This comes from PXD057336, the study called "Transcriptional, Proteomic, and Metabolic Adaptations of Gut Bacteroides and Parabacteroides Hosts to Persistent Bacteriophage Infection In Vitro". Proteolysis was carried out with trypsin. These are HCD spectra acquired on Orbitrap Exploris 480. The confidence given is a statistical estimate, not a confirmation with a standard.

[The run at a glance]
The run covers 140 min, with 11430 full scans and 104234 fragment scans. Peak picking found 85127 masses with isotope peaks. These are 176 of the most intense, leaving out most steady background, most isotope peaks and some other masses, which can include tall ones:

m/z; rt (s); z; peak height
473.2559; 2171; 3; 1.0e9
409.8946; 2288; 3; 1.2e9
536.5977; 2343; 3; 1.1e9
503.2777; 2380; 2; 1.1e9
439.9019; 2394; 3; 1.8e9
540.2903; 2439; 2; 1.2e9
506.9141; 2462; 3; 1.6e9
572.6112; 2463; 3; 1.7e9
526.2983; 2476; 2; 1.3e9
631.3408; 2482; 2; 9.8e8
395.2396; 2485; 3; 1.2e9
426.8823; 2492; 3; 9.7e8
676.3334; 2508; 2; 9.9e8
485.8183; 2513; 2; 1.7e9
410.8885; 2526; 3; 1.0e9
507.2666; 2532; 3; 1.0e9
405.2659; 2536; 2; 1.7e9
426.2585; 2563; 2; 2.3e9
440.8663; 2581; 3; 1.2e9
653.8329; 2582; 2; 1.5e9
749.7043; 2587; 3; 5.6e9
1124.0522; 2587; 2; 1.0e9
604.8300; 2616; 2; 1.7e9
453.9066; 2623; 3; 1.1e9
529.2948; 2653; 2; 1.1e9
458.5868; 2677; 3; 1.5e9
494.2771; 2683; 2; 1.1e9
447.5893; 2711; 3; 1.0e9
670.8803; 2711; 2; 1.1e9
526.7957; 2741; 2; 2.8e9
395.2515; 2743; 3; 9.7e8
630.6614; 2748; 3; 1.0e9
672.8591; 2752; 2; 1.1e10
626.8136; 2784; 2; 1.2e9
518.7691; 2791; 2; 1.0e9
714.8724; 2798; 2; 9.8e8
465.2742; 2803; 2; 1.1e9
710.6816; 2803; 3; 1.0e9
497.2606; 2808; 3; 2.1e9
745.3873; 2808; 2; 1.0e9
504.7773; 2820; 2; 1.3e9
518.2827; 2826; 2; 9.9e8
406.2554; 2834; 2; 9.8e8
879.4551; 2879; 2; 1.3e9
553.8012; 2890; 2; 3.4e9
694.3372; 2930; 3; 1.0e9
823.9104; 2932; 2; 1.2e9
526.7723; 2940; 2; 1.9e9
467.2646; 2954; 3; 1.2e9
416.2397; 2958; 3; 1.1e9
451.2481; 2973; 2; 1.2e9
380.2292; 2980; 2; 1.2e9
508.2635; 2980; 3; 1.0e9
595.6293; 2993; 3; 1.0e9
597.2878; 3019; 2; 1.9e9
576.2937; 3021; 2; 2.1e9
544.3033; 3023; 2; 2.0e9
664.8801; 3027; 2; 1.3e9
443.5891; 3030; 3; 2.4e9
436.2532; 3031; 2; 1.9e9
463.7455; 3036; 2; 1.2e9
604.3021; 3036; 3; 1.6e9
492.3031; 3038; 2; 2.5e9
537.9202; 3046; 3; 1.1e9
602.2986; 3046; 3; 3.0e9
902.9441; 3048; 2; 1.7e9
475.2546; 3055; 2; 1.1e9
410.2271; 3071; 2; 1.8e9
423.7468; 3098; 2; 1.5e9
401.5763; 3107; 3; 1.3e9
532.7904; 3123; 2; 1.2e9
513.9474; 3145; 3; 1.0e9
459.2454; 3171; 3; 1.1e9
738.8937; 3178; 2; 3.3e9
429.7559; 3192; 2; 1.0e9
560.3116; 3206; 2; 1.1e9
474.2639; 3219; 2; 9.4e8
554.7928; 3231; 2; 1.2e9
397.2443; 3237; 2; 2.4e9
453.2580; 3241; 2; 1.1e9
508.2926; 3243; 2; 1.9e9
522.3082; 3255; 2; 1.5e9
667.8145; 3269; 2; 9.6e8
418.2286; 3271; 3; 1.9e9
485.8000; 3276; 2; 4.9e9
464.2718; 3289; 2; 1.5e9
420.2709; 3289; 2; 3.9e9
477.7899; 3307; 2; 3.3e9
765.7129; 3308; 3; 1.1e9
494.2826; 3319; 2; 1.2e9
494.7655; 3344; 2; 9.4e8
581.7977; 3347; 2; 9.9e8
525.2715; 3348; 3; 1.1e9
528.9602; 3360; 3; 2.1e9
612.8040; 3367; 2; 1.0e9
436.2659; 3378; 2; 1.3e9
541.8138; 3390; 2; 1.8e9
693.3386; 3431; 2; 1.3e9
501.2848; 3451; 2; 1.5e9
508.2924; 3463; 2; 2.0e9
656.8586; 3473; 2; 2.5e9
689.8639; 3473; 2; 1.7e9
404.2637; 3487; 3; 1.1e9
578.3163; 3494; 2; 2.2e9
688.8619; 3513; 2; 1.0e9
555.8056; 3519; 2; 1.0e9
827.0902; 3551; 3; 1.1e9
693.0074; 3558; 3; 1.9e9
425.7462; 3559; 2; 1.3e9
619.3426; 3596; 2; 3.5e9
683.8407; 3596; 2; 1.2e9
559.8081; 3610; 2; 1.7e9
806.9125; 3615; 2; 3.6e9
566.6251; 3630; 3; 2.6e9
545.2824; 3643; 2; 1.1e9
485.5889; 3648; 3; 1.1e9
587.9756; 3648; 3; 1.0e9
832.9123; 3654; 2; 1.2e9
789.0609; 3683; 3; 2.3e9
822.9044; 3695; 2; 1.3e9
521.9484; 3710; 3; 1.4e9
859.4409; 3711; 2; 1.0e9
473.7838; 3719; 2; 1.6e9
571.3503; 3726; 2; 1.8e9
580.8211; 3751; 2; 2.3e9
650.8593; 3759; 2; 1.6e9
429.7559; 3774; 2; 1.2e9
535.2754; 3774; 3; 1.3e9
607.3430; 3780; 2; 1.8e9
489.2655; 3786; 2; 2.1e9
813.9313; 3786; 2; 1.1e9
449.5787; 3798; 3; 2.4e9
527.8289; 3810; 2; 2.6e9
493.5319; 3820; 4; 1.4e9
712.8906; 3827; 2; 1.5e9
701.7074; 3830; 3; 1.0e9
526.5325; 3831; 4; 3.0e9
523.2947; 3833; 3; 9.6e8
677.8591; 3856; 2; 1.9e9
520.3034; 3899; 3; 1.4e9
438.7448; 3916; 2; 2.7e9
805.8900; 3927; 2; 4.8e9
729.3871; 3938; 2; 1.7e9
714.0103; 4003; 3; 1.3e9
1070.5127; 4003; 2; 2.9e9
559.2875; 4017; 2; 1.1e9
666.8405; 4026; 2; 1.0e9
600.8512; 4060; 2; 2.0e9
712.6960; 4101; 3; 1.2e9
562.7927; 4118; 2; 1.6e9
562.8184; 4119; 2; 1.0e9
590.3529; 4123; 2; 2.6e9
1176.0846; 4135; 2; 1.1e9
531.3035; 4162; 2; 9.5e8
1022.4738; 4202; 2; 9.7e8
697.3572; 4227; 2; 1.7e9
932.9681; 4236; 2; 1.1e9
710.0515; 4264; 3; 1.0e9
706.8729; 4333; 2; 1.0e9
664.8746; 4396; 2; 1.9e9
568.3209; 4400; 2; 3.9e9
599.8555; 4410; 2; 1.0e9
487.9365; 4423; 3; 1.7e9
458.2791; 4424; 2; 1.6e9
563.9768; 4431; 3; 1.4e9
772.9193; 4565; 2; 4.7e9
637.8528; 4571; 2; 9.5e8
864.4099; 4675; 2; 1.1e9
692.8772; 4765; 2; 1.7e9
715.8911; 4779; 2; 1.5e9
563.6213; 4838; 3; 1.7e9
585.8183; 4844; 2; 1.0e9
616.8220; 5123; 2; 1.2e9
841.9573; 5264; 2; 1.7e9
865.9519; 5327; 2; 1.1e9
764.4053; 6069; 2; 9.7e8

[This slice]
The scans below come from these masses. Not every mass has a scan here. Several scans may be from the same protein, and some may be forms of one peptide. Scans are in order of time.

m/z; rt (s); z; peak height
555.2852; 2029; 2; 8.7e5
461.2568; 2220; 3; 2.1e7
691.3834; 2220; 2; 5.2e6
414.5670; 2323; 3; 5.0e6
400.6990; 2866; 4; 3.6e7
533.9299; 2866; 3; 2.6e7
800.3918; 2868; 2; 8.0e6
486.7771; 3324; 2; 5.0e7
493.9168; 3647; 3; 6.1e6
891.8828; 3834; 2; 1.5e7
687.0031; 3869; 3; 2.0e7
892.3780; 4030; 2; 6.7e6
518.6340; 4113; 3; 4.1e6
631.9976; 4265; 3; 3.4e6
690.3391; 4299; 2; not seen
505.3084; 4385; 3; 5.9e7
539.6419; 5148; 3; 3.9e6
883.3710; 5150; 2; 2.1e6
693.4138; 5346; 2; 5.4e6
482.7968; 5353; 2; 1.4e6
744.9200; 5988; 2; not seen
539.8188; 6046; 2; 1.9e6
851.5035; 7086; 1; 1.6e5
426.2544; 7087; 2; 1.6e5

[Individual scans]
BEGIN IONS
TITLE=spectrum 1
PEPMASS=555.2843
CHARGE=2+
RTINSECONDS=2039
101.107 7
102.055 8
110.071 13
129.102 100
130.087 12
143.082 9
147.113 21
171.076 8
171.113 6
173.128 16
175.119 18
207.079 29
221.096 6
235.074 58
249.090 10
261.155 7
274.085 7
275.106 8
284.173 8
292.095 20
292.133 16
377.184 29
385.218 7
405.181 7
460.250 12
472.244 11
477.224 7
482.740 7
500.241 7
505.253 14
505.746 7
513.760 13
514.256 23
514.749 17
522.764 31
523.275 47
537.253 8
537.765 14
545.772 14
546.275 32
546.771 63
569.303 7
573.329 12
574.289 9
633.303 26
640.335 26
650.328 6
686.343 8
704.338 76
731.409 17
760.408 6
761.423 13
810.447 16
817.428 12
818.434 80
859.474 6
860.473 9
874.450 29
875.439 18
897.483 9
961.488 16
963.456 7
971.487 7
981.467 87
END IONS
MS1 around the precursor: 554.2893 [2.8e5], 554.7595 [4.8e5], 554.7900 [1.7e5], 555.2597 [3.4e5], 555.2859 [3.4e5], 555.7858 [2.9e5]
Assigned peaks: none
Match: not identified
Several fragments fit a peptide of similar m/z: M[Oxidation]SGIATM[Oxidation]THK/2 at m/z 554.76, with y1+ 147.11, b2+ 235.07, y2+ 284.17, b3+ 292.10, y3+ 385.22, b4+ 405.18, y5+ 633.30, y6+ 704.34, y7+ 817.43, y8+ 874.45

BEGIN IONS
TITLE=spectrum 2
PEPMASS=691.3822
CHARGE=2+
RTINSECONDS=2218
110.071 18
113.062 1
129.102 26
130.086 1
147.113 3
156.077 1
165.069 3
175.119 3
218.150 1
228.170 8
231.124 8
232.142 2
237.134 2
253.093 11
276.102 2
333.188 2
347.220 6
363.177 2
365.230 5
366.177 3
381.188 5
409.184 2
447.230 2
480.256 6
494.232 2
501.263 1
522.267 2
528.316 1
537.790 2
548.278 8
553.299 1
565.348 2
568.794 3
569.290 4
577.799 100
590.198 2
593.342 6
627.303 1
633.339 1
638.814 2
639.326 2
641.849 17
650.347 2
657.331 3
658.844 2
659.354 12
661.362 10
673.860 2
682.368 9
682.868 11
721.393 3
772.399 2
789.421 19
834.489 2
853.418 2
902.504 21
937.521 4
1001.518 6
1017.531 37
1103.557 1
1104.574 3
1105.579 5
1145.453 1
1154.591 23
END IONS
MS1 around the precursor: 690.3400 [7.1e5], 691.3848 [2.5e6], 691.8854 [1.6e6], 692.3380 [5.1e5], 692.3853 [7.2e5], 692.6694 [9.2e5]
Assigned peaks:
y1+ +R	175.12
y2+ +G	232.14
y3+ +T	333.19
y4+ +N	447.23
y5+ +T	548.28
y6+ +L	661.36
y7+ +Q	789.42
y8+ +I	902.50
y9+ +D	1017.53
y10+ +H	1154.59
y10++	577.80
y11++ +K	641.85
b2+ +VK	228.17
b3+ +H	365.23
b4+ +D	480.26
b5+ +I	593.34
b6+ +Q	721.39
b7+ +L	834.49
y7-NH3+	772.40
y10-H2O++	568.79
y10-NH3++	569.29
y11-NH3++	633.34
b3-H2O+	347.22
a5+	565.35
precursor-NH3++	682.87
int HD	253.09
int HDI	366.18
int KHD	381.19
int HDIQ	494.23
Imm-H	110.07
Match: VKHDIQLTNTGR (prob. 0.99)
Source protein: DUF1573 domain-containing protein (DWZ95_11695, A0A415N8P5, Bacteroides intestinalis)

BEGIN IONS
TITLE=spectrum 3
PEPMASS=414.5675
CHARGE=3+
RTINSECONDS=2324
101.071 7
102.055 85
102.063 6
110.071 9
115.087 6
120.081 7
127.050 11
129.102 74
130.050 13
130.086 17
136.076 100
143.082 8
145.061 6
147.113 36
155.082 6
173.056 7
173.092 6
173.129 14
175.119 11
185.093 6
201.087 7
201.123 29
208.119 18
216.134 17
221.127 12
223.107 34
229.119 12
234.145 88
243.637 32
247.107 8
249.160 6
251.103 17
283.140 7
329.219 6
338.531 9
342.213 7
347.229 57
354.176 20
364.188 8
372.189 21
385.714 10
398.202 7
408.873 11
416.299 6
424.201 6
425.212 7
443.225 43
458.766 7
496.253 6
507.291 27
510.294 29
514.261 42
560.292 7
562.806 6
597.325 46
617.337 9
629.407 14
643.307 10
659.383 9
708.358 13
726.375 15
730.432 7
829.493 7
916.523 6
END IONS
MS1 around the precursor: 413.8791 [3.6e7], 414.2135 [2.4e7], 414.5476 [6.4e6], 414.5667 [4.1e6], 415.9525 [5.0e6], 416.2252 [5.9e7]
Assigned peaks:
y1+ +R	175.12
y5+	617.34
y7+ +VL	829.49
y8+ +S	916.52
y8++	458.77
y9++ +P	507.29
y9+++	338.53
b2+ +VE	229.12
y10-H2O++	562.81
a2+	201.12
Imm-Q	101.07
Imm-E	102.06
Match: VEPSVLQKGER (prob. 0.80)
Source protein: DUF1573 domain-containing protein (DWZ95_11695, A0A415N8P5, Bacteroides intestinalis), if the peptide is right
Likely interfering peptide: GDKAAAESYLSK/3 at m/z 413.88, with y1+ 147.11, b2+ 173.06, y2+ 234.15, y3+ 347.23, b4+ 372.19, b5+ 443.23, y4+ 510.29, b6+ 514.26, y5+ 597.33, b7+ 643.31

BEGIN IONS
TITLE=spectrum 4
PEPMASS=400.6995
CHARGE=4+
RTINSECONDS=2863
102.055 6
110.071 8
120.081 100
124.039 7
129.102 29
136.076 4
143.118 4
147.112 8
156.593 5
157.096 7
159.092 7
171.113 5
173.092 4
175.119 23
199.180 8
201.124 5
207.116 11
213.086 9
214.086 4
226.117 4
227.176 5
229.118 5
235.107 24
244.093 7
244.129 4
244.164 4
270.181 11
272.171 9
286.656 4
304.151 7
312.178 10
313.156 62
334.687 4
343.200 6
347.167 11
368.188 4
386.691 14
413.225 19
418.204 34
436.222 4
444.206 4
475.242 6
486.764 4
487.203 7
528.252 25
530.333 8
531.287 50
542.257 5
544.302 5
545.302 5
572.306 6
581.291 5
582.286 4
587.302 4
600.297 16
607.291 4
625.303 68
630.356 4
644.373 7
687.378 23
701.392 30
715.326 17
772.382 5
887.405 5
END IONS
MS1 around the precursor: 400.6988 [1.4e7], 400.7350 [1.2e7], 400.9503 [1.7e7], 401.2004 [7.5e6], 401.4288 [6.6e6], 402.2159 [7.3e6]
Assigned peaks:
y1+ +R	175.12
y2+ +H	312.18
y2++	156.59
y3+ +T	413.23
y3++	207.12
y4+ +D	528.25
y5+ +P	625.30
y5++	313.16
y6++ +F	386.69
y7+ +D	887.41
y7++	444.21
b2+ +ID	229.12
b5+ +KNE	600.30
y5-H2O+	607.29
y5-H2O++	304.15
b5-H2O+	582.29
a2+	201.12
a5+	572.31
int PD	213.09
int NE	244.09
int DK	244.13
Imm-E	102.06
Imm-H	110.07
Imm-F	120.08
Match: IDKNEIDFPDTHR (prob. 0.99)
Source protein: DUF1573 domain-containing protein (DWZ95_11695, A0A415N8P5, Bacteroides intestinalis)

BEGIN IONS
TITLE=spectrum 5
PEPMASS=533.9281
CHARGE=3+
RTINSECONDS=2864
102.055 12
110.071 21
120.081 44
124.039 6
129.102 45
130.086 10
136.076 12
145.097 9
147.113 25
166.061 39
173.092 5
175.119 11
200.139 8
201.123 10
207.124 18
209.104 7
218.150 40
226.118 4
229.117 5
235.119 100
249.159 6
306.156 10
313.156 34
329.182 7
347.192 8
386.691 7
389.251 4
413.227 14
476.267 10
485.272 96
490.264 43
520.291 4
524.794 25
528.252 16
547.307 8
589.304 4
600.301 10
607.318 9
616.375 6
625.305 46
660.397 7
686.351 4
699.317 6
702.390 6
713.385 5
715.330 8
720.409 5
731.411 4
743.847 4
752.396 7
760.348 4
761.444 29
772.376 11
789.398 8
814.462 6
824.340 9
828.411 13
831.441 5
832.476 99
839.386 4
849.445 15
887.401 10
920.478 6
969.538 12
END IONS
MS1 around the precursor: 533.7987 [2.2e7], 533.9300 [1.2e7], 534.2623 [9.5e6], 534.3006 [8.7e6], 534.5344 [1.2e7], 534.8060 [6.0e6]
The same neutral mass as scan 4, in a different charge state and at about the same time. Shared peaks include that scan's b5+, y1+, y3+, y4+, y5+, y5++, y6++ and y7+.
Assigned peaks:
y1+ +R	175.12
y3+ +TH	413.23
y4+ +D	528.25
y5+ +P	625.31
y5++	313.16
y6+ +F	772.38
y6++	386.69
y7+ +D	887.40
y12++	743.85
b2+ +ID	229.12
b5+ +KNE	600.30
b6+ +I	713.39
b7+ +D	828.41
a2+	201.12
int KNEI	485.27
Imm-E	102.06
Imm-H	110.07
Imm-F	120.08
Match: IDKNEIDFPDTHR (prob. 0.99)
Source protein: DUF1573 domain-containing protein (DWZ95_11695, A0A415N8P5, Bacteroides intestinalis)

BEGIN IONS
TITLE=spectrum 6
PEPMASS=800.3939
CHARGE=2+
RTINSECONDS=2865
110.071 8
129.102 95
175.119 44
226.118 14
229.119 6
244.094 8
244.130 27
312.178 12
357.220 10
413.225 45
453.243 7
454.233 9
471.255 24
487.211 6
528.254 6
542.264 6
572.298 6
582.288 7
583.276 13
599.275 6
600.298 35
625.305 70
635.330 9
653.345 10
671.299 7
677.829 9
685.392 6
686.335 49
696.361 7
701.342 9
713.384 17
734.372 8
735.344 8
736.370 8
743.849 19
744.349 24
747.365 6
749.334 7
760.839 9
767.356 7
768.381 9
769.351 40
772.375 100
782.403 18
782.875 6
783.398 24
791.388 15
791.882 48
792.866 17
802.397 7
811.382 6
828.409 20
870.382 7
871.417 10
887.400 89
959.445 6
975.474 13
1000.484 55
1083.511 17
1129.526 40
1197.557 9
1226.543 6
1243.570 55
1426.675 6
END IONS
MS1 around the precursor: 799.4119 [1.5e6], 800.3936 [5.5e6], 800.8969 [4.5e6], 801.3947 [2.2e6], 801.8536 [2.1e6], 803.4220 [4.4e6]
The same neutral mass as scan 4, in a different charge state and at about the same time. Recurring here: that scan's b2+, b5+, y1+, y2+, y3+, y4+, y5+ and y7+.
Assigned peaks:
y1+ +R	175.12
y2+ +H	312.18
y3+ +T	413.23
y4+ +D	528.25
y5+ +P	625.31
y6+ +F	772.38
y7+ +D	887.40
y8+ +I	1000.48
y9+ +E	1129.53
y10+ +N	1243.57
y11++ +K	686.34
y12++ +D	743.85
b2+ +ID	229.12
b4+ +KN	471.26
b5+ +E	600.30
b6+ +I	713.38
b7+ +D	828.41
b8+ +F	975.47
y7-NH3+	870.38
y10-NH3+	1226.54
y11-NH3++	677.83
b4-H2O+	453.24
b4-NH3+	454.23
b5-H2O+	582.29
b5-NH3+	583.28
b6-NH3+	696.36
b7-NH3+	811.38
a6+	685.39
precursor-H2O++	791.39
precursor-NH3++	791.88
int NE	244.09
int DK	244.13
int DKNE	487.21
Imm-H	110.07
y12++ isotope	744.35
Match: IDKNEIDFPDTHR (prob. 0.99)
Source protein: DUF1573 domain-containing protein (DWZ95_11695, A0A415N8P5, Bacteroides intestinalis)

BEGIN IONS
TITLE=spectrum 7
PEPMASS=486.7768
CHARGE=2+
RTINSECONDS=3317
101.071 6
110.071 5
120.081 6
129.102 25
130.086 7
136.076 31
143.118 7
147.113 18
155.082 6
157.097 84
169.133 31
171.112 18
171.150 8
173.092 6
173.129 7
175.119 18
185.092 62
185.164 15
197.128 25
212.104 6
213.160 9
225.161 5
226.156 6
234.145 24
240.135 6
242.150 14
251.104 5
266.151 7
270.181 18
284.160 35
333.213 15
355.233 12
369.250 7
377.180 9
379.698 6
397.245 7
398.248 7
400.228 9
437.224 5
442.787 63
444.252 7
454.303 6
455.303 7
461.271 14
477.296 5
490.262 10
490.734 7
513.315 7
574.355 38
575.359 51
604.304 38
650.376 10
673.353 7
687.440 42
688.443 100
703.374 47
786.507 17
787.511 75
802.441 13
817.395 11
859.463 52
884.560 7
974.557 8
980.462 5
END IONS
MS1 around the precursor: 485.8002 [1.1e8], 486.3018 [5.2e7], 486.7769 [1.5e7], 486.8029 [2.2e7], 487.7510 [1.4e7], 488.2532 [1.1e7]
Assigned peaks:
y1+ +R	175.12
y3+ +SD	377.18
y4+ +L	490.26
y5+ +N	604.30
y6+ +V	703.37
y7+ +V	802.44
y8+ +G	859.46
b2+ +IG	171.11
b3+ +V	270.18
b4+ +V	369.25
a2+	143.12
Match: IGVVNLSDR (prob. 0.99)
Source protein: DUF1573 domain-containing protein (DWZ95_11695, A0A415N8P5, Bacteroides intestinalis)
Likely interfering peptide: SPVILQVSK/2 at m/z 485.80, with y1+ 147.11, b2+ 185.09, y2+ 234.15, b3+ 284.16, y3+ 333.21, b4+ 397.25, y4+ 461.27, y5+ 574.36, y6+ 687.44, y7+ 786.51

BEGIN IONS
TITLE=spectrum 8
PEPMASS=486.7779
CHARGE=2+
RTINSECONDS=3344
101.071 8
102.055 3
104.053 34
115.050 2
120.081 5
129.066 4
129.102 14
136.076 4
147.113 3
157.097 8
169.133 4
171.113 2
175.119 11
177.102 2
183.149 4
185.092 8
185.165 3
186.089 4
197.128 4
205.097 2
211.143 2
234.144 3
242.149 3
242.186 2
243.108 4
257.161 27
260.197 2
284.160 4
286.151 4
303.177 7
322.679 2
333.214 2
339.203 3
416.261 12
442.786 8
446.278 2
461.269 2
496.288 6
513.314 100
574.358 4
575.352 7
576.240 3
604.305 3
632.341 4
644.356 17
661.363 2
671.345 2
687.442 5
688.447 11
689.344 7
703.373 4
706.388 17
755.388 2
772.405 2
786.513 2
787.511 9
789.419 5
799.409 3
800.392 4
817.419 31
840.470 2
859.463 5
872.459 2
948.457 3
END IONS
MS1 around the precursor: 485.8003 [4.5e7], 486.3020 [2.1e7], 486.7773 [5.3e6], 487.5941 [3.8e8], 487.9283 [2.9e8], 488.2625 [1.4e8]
Same precursor as scan 7 and at about the same time. The peaks in common include scan 7's b2+, y1+, y5+, y6+ and y8+.
Assigned peaks:
y1+ +R	175.12
y5+	604.31
y6+ +V	703.37
y8+ +GV	859.46
b2+ +IG	171.11
a3+	242.19
Match: IGVVNLSDR (prob. 0.90)
Source protein: DUF1573 domain-containing protein (DWZ95_11695, A0A415N8P5, Bacteroides intestinalis)
Likely interfering peptide: SPVILQVSK/2 at m/z 485.80, with y1+ 147.11, b2+ 185.09, y2+ 234.14, b3+ 284.16, y3+ 333.21, y4+ 461.27, y5+ 574.36, y6+ 687.44, y7+ 786.51

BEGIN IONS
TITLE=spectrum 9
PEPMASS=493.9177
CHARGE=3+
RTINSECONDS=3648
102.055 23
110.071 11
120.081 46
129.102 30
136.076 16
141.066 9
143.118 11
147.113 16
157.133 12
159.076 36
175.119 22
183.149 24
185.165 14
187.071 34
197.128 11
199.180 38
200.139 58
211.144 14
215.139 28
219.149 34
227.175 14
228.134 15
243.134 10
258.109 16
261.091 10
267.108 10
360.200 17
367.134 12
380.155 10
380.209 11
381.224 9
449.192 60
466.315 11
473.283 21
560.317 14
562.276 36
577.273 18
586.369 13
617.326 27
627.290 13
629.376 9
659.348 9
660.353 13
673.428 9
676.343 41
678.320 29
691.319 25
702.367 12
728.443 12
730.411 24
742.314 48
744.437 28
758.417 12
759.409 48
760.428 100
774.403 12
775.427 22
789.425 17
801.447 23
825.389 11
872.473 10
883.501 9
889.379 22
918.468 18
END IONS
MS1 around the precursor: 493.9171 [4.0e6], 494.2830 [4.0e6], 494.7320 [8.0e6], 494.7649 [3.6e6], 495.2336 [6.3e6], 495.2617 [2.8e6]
Assigned peaks:
y1+ +R	175.12
y4+ +GC[Carbamidomethyl]G	449.19
y5+ +L	562.28
y6+ +E	691.32
b3+ +NDH	367.13
b5+ +PI	577.27
b6+ +V	676.34
b7+ +L	789.43
b8+ +E	918.47
y11-NH3++	617.33
Imm-E	102.06
Imm-H	110.07
Match: NDHPIVLELGC[Carbamidomethyl]GR (prob. 0.99)
Source protein: tRNA (guanine-N(7)-)-methyltransferase (trmB, A0A4Q5HC26, Bacteroides intestinalis)

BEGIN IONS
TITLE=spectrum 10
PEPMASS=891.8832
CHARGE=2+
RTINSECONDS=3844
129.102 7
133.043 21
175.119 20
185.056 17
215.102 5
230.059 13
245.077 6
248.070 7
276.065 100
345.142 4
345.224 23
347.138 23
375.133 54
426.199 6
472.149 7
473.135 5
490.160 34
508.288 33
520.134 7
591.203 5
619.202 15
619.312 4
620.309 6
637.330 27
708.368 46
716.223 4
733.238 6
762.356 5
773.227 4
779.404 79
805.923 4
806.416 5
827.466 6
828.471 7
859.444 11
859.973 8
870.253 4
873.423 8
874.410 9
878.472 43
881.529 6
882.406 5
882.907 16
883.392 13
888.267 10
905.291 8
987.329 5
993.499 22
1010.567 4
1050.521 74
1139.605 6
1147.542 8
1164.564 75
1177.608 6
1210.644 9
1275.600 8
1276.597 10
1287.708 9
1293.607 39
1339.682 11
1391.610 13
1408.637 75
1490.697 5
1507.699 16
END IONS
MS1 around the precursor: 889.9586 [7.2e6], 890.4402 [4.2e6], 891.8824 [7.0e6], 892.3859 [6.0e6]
Assigned peaks:
y1+ +R	175.12
y3+ +GI	345.22
y4+ +Y	508.29
y5+ +E	637.33
y6+ +A	708.37
y7+ +A	779.40
y8+ +V	878.47
y9+ +D	993.50
y10+ +G	1050.52
y11+ +N	1164.56
y12+ +E	1293.61
y13+ +D	1408.64
y14+ +V	1507.70
b2+ +C[Carbamidomethyl]D	276.07
b3+ +V	375.13
b4+ +D	490.16
b5+ +E	619.20
b6+ +N	733.24
b8+ +GD	905.29
y5-NH3+	620.31
y11-NH3+	1147.54
y12-H2O+	1275.60
y13-NH3+	1391.61
b4-H2O+	472.15
b6-NH3+	716.22
b8-NH3+	888.27
b9-NH3+	987.33
a1+	133.04
a2+	248.07
a3+	347.14
int DV	215.10
int DE	245.08
y12-H2O+ isotope	1276.60
Match: C[Carbamidomethyl]DVDENGDVAAEYGIR (prob. 0.99)
Source protein: Thioredoxin (HMPREF2531_01256, A0A139LQU8, Bacteroides intestinalis)

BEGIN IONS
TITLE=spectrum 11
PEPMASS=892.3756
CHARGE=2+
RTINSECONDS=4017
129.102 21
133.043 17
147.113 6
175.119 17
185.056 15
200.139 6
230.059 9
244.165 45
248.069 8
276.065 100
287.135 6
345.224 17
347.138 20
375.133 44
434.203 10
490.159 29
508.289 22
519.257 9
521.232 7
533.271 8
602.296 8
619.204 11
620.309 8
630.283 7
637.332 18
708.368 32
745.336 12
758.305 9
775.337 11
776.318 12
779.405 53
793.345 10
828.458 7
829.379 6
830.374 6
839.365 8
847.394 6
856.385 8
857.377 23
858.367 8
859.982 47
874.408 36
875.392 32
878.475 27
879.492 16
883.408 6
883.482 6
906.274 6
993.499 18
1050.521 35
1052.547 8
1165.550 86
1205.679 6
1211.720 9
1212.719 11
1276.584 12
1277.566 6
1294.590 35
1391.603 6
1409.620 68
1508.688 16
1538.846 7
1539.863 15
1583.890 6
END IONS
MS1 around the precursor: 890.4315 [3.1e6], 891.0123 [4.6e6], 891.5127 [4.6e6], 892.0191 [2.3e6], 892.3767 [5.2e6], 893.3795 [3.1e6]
Compared with scan 10, the neutral mass is about 0.98 Da heavier. Shared peaks include scan 10's y3+, y4+, y5+, y6+, y7+, y8+, y9+ and y10+. Moved by the same mass: that scan's b8+ to 906.27, y11+ to 1165.55, y12+ to 1294.59, y13+ to 1409.62, y14+ to 1508.69.
Assigned peaks:
y1+ +R	175.12
y3+ +GI	345.22
y4+ +Y	508.29
y5+ +E	637.33
y6+ +A	708.37
y7+ +A	779.41
y8+ +V	878.48
y9+ +D	993.50
y10+ +G	1050.52
y11+ +N[Deamidated]	1165.55
y12+ +E	1294.59
y13+ +D	1409.62
y14+ +V	1508.69
b2+ +C[Carbamidomethyl]D	276.07
b3+ +V	375.13
b4+ +D	490.16
b5+ +E	619.20
b8+ +N[Deamidated]GD	906.27
y5-NH3+	620.31
y12-H2O+	1276.58
y12-NH3+	1277.57
y13-H2O+	1391.60
a1+	133.04
a2+	248.07
a3+	347.14
Match: C[Carbamidomethyl]DVDEN[Deamidated]GDVAAEYGIR (prob. 0.99)
Source protein: Thioredoxin (HMPREF2531_01256, A0A139LQU8, Bacteroides intestinalis)

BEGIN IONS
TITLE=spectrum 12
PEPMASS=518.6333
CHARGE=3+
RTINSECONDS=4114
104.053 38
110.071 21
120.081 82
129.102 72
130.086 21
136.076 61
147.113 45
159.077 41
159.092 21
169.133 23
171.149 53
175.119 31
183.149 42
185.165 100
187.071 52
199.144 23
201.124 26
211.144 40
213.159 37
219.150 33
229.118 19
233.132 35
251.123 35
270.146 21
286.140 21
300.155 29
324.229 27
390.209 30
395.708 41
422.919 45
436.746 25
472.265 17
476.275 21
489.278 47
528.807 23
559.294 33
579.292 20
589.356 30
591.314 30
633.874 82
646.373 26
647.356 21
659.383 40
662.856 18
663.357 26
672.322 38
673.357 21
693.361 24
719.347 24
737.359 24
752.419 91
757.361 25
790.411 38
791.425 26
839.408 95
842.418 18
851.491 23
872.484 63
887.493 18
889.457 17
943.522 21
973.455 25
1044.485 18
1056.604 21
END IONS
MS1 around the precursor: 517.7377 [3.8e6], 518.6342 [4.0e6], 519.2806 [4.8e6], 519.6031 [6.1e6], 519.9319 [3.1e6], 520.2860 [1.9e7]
Assigned peaks:
y1+ +R	175.12
y7+	872.48
y7++	436.75
y8+ +A	943.52
y8++	472.27
y9+ +L	1056.60
y9++	528.81
y11++ +PL	633.87
y11+++	422.92
b3-H2O+	270.15
Match: SSIPLLAPEKELTR (prob. 0.90)
Source protein: Transporter, major facilitator family protein (HMPREF2531_05374, A0A139KN28, Bacteroides intestinalis)
Likely interfering peptide: M[Oxidation]INYKDLGLVNTR/3 at m/z 518.28, with y3+ 390.21, y4+ 489.28, y6+ 659.38, y8+ 887.49

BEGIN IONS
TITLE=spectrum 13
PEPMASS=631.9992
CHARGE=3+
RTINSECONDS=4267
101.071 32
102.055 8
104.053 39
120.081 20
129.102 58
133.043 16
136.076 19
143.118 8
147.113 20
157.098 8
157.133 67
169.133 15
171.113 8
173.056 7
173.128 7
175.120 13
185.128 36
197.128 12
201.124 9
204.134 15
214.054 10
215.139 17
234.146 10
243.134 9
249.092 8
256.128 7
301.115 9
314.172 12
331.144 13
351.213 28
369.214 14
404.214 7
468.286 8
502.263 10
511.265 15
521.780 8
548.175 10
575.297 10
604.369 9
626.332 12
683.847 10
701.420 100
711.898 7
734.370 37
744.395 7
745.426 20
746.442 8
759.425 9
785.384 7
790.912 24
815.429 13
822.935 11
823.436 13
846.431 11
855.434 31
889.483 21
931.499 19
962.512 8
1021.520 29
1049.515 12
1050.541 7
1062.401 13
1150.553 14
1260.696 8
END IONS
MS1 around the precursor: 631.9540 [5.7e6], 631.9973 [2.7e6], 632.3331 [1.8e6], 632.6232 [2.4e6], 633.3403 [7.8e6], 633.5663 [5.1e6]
Assigned peaks:
y1+ +K	147.11
y2+ +G	204.13
y4+ +AE	404.21
y7+ +EIL	759.43
y11++	626.33
y12++ +D	683.85
y13++ +T	734.37
y14++ +I	790.91
y15++ +E	855.43
b2+ +AL	185.13
b3+ +E	314.17
y1-H2O+	129.10
y15-H2O++	846.43
a2+	157.13
Imm-E	102.06
Imm-Y	136.08
Match: ALEITDSNYKEILAEGK (prob. 0.99)
Source protein: Thioredoxin (HMPREF2531_01256, A0A139LQU8, Bacteroides intestinalis)

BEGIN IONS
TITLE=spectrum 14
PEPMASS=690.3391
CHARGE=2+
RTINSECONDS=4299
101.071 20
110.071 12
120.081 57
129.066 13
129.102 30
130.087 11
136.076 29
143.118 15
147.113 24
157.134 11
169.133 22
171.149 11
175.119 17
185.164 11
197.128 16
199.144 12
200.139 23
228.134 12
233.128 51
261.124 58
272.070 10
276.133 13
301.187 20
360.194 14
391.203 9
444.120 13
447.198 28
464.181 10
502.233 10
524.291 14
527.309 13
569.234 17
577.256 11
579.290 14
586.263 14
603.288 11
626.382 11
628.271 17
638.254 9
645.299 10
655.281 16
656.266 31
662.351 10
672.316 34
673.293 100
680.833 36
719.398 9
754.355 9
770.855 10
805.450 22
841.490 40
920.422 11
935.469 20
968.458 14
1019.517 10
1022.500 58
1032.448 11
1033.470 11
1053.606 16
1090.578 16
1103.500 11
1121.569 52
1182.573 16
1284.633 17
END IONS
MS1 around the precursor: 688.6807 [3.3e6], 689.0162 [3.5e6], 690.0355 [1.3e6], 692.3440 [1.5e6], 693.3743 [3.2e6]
Assigned peaks: none
Match: no confident match

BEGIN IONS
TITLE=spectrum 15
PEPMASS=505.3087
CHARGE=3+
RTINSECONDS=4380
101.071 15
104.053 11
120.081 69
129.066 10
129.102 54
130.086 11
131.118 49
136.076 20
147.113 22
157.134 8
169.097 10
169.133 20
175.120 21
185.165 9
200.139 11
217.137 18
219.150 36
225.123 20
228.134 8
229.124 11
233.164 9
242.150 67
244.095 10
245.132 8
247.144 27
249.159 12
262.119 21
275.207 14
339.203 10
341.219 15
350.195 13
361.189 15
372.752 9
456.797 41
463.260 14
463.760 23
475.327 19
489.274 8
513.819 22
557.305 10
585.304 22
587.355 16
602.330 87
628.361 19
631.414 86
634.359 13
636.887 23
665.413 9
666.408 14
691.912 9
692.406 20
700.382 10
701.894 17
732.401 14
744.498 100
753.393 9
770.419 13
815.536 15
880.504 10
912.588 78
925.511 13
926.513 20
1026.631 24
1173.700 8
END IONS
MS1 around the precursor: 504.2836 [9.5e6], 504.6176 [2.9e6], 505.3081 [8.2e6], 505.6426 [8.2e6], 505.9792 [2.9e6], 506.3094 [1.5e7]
Assigned peaks:
y1+ +K	147.11
y2+ +K	275.21
y4+ +SL	475.33
y6+ +GV	631.41
y7+ +L	744.50
y7++	372.75
y8+ +A	815.54
y9+ +P	912.59
y9++	456.80
y10+ +N	1026.63
y10++	513.82
y11+ +F	1173.70
y11++	587.36
y12++ +V	636.89
b2+ +LQ	242.15
b3+ +V	341.22
b5+ +FN	602.33
b7+ +PA	770.42
y1-H2O+	129.10
y1-NH3+	130.09
y13-H2O++	691.91
y13-NH3++	692.41
b2-NH3+	225.12
b5-NH3+	585.30
b7-NH3+	753.39
int PA	169.10
int QV-CO	200.14
int VF-CO	219.15
int QV	228.13
int VF	247.14
int FN	262.12
int PALG	339.20
int VFN	361.19
Imm-Q	101.07
Imm-F	120.08
Match: LQVFNPALGVSLKK (prob. 0.99)
Source protein: DUF1573 domain-containing protein (DWZ95_11695, A0A415N8P5, Bacteroides intestinalis)

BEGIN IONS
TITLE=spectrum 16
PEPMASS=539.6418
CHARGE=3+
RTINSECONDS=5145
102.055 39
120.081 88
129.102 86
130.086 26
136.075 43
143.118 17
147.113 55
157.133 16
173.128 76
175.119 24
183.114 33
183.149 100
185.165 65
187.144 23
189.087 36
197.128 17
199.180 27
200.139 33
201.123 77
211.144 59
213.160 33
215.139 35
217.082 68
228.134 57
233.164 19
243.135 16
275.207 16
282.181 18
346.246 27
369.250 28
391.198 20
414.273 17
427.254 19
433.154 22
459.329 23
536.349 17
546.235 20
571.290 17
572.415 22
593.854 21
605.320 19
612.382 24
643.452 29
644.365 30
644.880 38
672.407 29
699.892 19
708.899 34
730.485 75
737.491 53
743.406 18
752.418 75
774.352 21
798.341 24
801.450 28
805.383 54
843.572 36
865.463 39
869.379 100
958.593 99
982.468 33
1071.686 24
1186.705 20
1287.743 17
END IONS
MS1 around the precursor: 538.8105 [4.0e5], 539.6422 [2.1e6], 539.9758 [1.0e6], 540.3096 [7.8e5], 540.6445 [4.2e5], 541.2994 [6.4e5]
Assigned peaks:
y1+ +K	147.11
y2+ +K	275.21
y3+ +A	346.25
y4+ +L	459.33
y5+ +L	572.42
y6+ +A	643.45
y7+ +S	730.49
y8+ +L	843.57
y9+ +D	958.59
y10+ +I	1071.69
y10++	536.35
y11+ +D	1186.71
y11++	593.85
y12+ +T	1287.74
y13++ +E	708.90
y14++ +S	752.42
b2+ +LS	201.12
b5+ +ETD	546.24
b7+ +ID	774.35
y1-H2O+	129.10
y1-NH3+	130.09
y13-H2O++	699.89
y14-H2O++	743.41
b2-H2O+	183.11
a2+	173.13
int ALLA	369.25
int SETD	433.15
Imm-E	102.06
Match: LSETDIDLSALLAKK (prob. 0.99)
Source protein: DUF1573 domain-containing protein (DWZ95_11695, A0A415N8P5, Bacteroides intestinalis)

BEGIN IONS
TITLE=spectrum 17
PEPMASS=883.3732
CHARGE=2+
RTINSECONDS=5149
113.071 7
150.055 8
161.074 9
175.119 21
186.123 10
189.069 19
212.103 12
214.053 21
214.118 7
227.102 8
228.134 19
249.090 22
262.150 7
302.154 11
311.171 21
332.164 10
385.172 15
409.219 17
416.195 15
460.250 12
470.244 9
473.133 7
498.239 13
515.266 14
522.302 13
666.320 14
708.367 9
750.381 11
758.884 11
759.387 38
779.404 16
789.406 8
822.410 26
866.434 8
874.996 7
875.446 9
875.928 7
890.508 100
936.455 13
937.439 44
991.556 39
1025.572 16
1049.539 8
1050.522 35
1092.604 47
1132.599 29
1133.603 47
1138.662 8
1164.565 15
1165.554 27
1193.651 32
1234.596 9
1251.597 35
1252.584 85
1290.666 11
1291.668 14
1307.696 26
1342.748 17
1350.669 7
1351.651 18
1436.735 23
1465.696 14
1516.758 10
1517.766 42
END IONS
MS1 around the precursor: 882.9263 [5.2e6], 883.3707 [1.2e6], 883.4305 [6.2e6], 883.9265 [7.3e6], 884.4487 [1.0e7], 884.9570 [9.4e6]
Assigned peaks:
y1+ +R	175.12
y6+	708.37
y7+ +A	779.40
y10+ +GDV	1050.52
y11+ +N	1164.57
b4+	473.13
Match: C[Pyro-carbamidomethyl]DVDENGDVAAEYGIR (prob. 0.35)
Source protein: Thioredoxin (HMPREF2531_01256, A0A139LQU8, Bacteroides intestinalis), if the peptide is right

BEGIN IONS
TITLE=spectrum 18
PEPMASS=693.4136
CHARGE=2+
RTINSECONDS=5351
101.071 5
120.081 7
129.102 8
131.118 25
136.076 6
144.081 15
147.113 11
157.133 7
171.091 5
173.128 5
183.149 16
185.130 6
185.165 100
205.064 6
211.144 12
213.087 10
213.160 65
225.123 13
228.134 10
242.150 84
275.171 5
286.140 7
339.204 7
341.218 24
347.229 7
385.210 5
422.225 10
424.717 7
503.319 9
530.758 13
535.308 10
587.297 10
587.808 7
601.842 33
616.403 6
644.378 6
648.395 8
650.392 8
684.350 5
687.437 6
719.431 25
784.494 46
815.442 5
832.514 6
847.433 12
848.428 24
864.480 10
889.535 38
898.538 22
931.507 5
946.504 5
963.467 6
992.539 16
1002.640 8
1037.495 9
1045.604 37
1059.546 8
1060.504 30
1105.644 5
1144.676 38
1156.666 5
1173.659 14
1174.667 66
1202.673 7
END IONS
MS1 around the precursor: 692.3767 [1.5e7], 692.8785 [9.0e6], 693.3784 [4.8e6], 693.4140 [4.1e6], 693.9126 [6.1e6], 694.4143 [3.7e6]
Relative to scan 15, this peptide measures about 128.09 Da lighter. Recurring here: scan 15's b2+, b3+ and y1+. Shifted by that mass: that scan's y4+ to 347.23 (y3+ here), y6+ to 503.32 (y5+ here), y7+ to 616.40 (y6+ here), y8+ to 687.44 (y7+ here), y9+ to 784.49 (y8+ here).
Assigned peaks:
y1+ +K	147.11
y3+ +SL	347.23
y5+ +GV	503.32
y6+ +L	616.40
y7+ +A	687.44
y8+ +P	784.49
y9+ +N	898.54
y10+ +F	1045.60
y11+ +V	1144.68
b2+ +LQ	242.15
b3+ +V	341.22
y1-H2O+	129.10
b2-NH3+	225.12
int PALG	339.20
Imm-Q	101.07
Imm-F	120.08
Match: LQVFNPALGVSLK (prob. 0.99)
Source protein: DUF1573 domain-containing protein (DWZ95_11695, A0A415N8P5, Bacteroides intestinalis)
Likely interfering peptide: LAPLQDVGLGYIK/2 at m/z 693.91, with b2+ 185.13, y6+ 650.39, y8+ 864.48, y9+ 992.54, y11+ 1202.67

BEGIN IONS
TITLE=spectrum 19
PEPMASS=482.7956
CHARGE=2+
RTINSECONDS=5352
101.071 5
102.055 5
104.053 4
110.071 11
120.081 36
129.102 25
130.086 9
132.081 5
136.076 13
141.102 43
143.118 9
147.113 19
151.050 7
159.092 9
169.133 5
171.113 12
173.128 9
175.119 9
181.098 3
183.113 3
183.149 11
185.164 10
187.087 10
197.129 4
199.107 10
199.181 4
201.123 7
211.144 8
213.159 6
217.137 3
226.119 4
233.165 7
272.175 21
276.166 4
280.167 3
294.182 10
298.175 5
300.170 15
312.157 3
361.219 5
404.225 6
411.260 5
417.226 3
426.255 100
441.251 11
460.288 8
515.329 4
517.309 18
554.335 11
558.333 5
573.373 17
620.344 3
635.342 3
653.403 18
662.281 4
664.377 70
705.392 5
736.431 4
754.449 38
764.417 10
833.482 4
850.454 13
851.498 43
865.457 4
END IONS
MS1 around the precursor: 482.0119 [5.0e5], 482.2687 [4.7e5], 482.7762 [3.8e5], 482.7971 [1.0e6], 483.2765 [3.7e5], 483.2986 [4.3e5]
Assigned peaks:
y1+ +K	147.11
y2+ +F	294.18
y3+ +F	441.25
y4+ +L	554.34
y5+ +V	653.40
y6+ +T	754.45
y7+ +P	851.50
y7++	426.26
b2+ +IP	211.14
b4+ +TV	411.26
y1-H2O+	129.10
y1-NH3+	130.09
a2+	183.15
int PT-CO	171.11
int TV-CO	173.13
int PT-H2O	181.10
int TV-H2O	183.11
int VL-CO	185.16
int PT	199.11
int TV	201.12
int VL	213.16
int PTV-H2O	280.17
int PTV	298.18
int PTVLFF	705.39
Imm-F	120.08
Match: IPTVLFFK (prob. 0.99)
Source protein: Thioredoxin (HMPREF2531_01256, A0A139LQU8, Bacteroides intestinalis)

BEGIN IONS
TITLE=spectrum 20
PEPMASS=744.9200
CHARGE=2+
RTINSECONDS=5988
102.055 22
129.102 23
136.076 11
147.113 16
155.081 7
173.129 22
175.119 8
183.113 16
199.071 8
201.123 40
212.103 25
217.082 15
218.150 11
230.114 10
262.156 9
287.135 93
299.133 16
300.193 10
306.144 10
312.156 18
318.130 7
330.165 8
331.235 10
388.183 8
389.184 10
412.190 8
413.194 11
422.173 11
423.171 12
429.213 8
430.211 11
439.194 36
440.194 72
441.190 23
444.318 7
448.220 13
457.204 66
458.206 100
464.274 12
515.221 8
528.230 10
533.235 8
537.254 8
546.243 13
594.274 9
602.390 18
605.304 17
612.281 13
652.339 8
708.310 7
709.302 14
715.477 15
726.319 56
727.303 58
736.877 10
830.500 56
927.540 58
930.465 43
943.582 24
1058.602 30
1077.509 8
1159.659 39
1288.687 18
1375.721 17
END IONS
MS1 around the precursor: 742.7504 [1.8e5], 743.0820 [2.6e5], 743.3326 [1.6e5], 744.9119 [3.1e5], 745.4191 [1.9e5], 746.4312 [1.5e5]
Relative to scan 16, this peptide measures about 128.08 Da lighter. Recurring here: that scan's b2+, b5+ and y1+. Moved by the same mass: scan 16's y8+ to 715.48 (y7+ here), y9+ to 830.50 (y8+ here), y12+ to 1159.66 (y11+ here).
Assigned peaks:
y1+ +K	147.11
y2+ +A	218.15
y3+ +L	331.24
y4+ +L	444.32
y6+ +SA	602.39
y7+ +L	715.48
y8+ +D	830.50
y9+ +I	943.58
y10+ +D	1058.60
y11+ +T	1159.66
y12+ +E	1288.69
y13+ +S	1375.72
b2+ +LS	201.12
b3+ +E	330.17
b5+ +TD	546.24
y1-H2O+	129.10
b2-H2O+	183.11
b3-H2O+	312.16
b5-H2O+	528.23
a2+	173.13
int SET	318.13
Imm-E	102.06
Match: LSETDIDLSALLAK (prob. 0.90)
Source protein: DUF1573 domain-containing protein (DWZ95_11695, A0A415N8P5, Bacteroides intestinalis)

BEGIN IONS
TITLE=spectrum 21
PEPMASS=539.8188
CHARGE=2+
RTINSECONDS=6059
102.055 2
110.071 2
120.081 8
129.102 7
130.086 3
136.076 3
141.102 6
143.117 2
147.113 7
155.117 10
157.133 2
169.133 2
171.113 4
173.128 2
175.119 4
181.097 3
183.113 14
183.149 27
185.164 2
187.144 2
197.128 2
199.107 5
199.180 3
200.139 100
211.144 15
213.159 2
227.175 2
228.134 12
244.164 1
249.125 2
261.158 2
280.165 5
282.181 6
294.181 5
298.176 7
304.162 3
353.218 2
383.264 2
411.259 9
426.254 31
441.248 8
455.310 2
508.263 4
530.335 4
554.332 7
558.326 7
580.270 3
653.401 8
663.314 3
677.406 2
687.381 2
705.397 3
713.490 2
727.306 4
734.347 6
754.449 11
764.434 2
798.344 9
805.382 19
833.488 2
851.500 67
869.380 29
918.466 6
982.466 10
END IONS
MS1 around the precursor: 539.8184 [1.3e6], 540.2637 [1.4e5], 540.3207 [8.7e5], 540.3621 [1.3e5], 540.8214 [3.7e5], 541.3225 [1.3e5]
Against scan 19, this peptide measures about 114.05 Da heavier. Recurring here: that scan's y1+, y2+, y3+, y4+, y5+, y6+, y7+ and y7++.
Assigned peaks:
y1+ +K	147.11
y2+ +F	294.18
y3+ +F	441.25
y4+ +L	554.33
y5+ +V	653.40
y6+ +T	754.45
y7+ +P	851.50
y7++	426.25
b2+ +NI	228.13
y1-H2O+	129.10
y1-NH3+	130.09
y7-H2O+	833.49
a2+	200.14
int PT-CO	171.11
int PT-H2O	181.10
int IP-CO	183.15
int VL-CO	185.16
int PT	199.11
int IP	211.14
int VL	213.16
int LF	261.16
int PTV-H2O	280.17
int PTV	298.18
int IPTV	411.26
int PTVLF	558.33
int PTVLFF	705.40
Imm-F	120.08
Match: NIPTVLFFK (prob. 0.99)
Source protein: Thioredoxin (HMPREF2531_01256, A0A139LQU8, Bacteroides intestinalis)

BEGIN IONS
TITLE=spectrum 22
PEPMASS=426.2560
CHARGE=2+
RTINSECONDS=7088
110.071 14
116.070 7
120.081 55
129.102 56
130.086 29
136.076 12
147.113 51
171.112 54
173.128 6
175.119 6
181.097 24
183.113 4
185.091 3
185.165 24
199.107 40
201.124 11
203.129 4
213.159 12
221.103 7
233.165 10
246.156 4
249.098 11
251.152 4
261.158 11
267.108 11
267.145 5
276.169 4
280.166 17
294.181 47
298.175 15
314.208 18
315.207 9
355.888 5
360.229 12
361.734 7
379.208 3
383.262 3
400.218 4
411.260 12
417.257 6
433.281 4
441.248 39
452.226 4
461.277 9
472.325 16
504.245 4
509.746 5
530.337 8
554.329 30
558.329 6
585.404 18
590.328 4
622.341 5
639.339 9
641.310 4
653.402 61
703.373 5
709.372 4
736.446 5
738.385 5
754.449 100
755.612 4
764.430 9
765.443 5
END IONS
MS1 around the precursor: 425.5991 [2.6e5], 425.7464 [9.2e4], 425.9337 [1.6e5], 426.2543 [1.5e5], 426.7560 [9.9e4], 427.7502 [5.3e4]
Compared with scan 19, this peptide measures about 113.08 Da lighter. Shared peaks include that scan's y1+, y2+, y3+, y4+, y5+ and y6+. Moved by the same mass: scan 19's b4+ to 298.18 (b3+ here).
Assigned peaks:
y1+ +K	147.11
y2+ +F	294.18
y3+ +F	441.25
y4+ +L	554.33
y5+ +V	653.40
y6+ +T	754.45
b2+ +PT	199.11
b3+ +V	298.18
b4+ +L	411.26
b5+ +F	558.33
y1-H2O+	129.10
y1-NH3+	130.09
y2-H2O+	276.17
b2-H2O+	181.10
b3-H2O+	280.17
a2+	171.11
a4+	383.26
a5+	530.34
int TV-CO	173.13
int TV-H2O	183.11
int VL-CO	185.17
int TV	201.12
int VL	213.16
int LF-CO	233.17
int LF	261.16
int TVL	314.21
int VLF	360.23
int TVLF	461.28
Imm-F	120.08
Match: PTVLFFK (prob. 0.99)
Source protein: Thioredoxin (HMPREF2531_01256, A0A139LQU8, Bacteroides intestinalis)

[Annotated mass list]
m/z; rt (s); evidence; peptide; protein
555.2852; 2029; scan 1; unknown; -
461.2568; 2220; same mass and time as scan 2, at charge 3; VKHDIQLTNTGR; DUF1573 domain-containing protein (A0A415N8P5)
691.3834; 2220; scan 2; VKHDIQLTNTGR; DUF1573 domain-containing protein (A0A415N8P5)
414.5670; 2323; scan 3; VEPSVLQKGER (uncertain); DUF1573 domain-containing protein (A0A415N8P5), if the peptide is right
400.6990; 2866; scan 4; IDKNEIDFPDTHR; DUF1573 domain-containing protein (A0A415N8P5)
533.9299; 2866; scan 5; IDKNEIDFPDTHR; DUF1573 domain-containing protein (A0A415N8P5)
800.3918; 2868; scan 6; IDKNEIDFPDTHR; DUF1573 domain-containing protein (A0A415N8P5)
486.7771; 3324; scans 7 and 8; IGVVNLSDR; DUF1573 domain-containing protein (A0A415N8P5)
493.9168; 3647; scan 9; NDHPIVLELGC[Carbamidomethyl]GR; trmB
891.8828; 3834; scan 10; C[Carbamidomethyl]DVDENGDVAAEYGIR; Thioredoxin (A0A139LQU8)
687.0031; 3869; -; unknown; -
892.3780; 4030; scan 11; C[Carbamidomethyl]DVDEN[Deamidated]GDVAAEYGIR; Thioredoxin (A0A139LQU8)
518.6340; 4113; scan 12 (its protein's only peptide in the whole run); SSIPLLAPEKELTR; Transporter, major facilitator family protein (A0A139KN28) (rests on one peptide)
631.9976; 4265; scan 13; ALEITDSNYKEILAEGK; Thioredoxin (A0A139LQU8)
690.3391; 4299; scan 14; unknown; -
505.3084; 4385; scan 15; LQVFNPALGVSLKK; DUF1573 domain-containing protein (A0A415N8P5)
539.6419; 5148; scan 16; LSETDIDLSALLAKK; DUF1573 domain-containing protein (A0A415N8P5)
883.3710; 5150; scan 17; C[Pyro-carbamidomethyl]DVDENGDVAAEYGIR (only a guess); Thioredoxin (A0A139LQU8), if the peptide is right
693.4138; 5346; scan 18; LQVFNPALGVSLK; DUF1573 domain-containing protein (A0A415N8P5)
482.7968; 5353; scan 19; IPTVLFFK; Thioredoxin (A0A139LQU8)
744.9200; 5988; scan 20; LSETDIDLSALLAK; DUF1573 domain-containing protein (A0A415N8P5)
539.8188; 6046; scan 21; NIPTVLFFK; Thioredoxin (A0A139LQU8)
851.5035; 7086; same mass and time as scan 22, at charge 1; PTVLFFK; Thioredoxin (A0A139LQU8)
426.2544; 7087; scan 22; PTVLFFK; Thioredoxin (A0A139LQU8)

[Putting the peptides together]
- Scans 2, 4, 5, 6, 7, 8, 15, 16, 18 and 20: 7 peptides of DUF1573 domain-containing protein (DWZ95_11695, A0A415N8P5, Bacteroides intestinalis). These scans cover residues 140-152, 160-168, 259-273, 276-287 and 295-308 of its 356 residues. Scan 3 may belong here too.
- Scans 10, 11, 13, 19, 21 and 22: 5 peptides of Thioredoxin (HMPREF2531_01256, A0A139LQU8, Bacteroides intestinalis). These scans cover residues 2-18 and 55-79 of its 105 residues. Scan 17 may belong here too.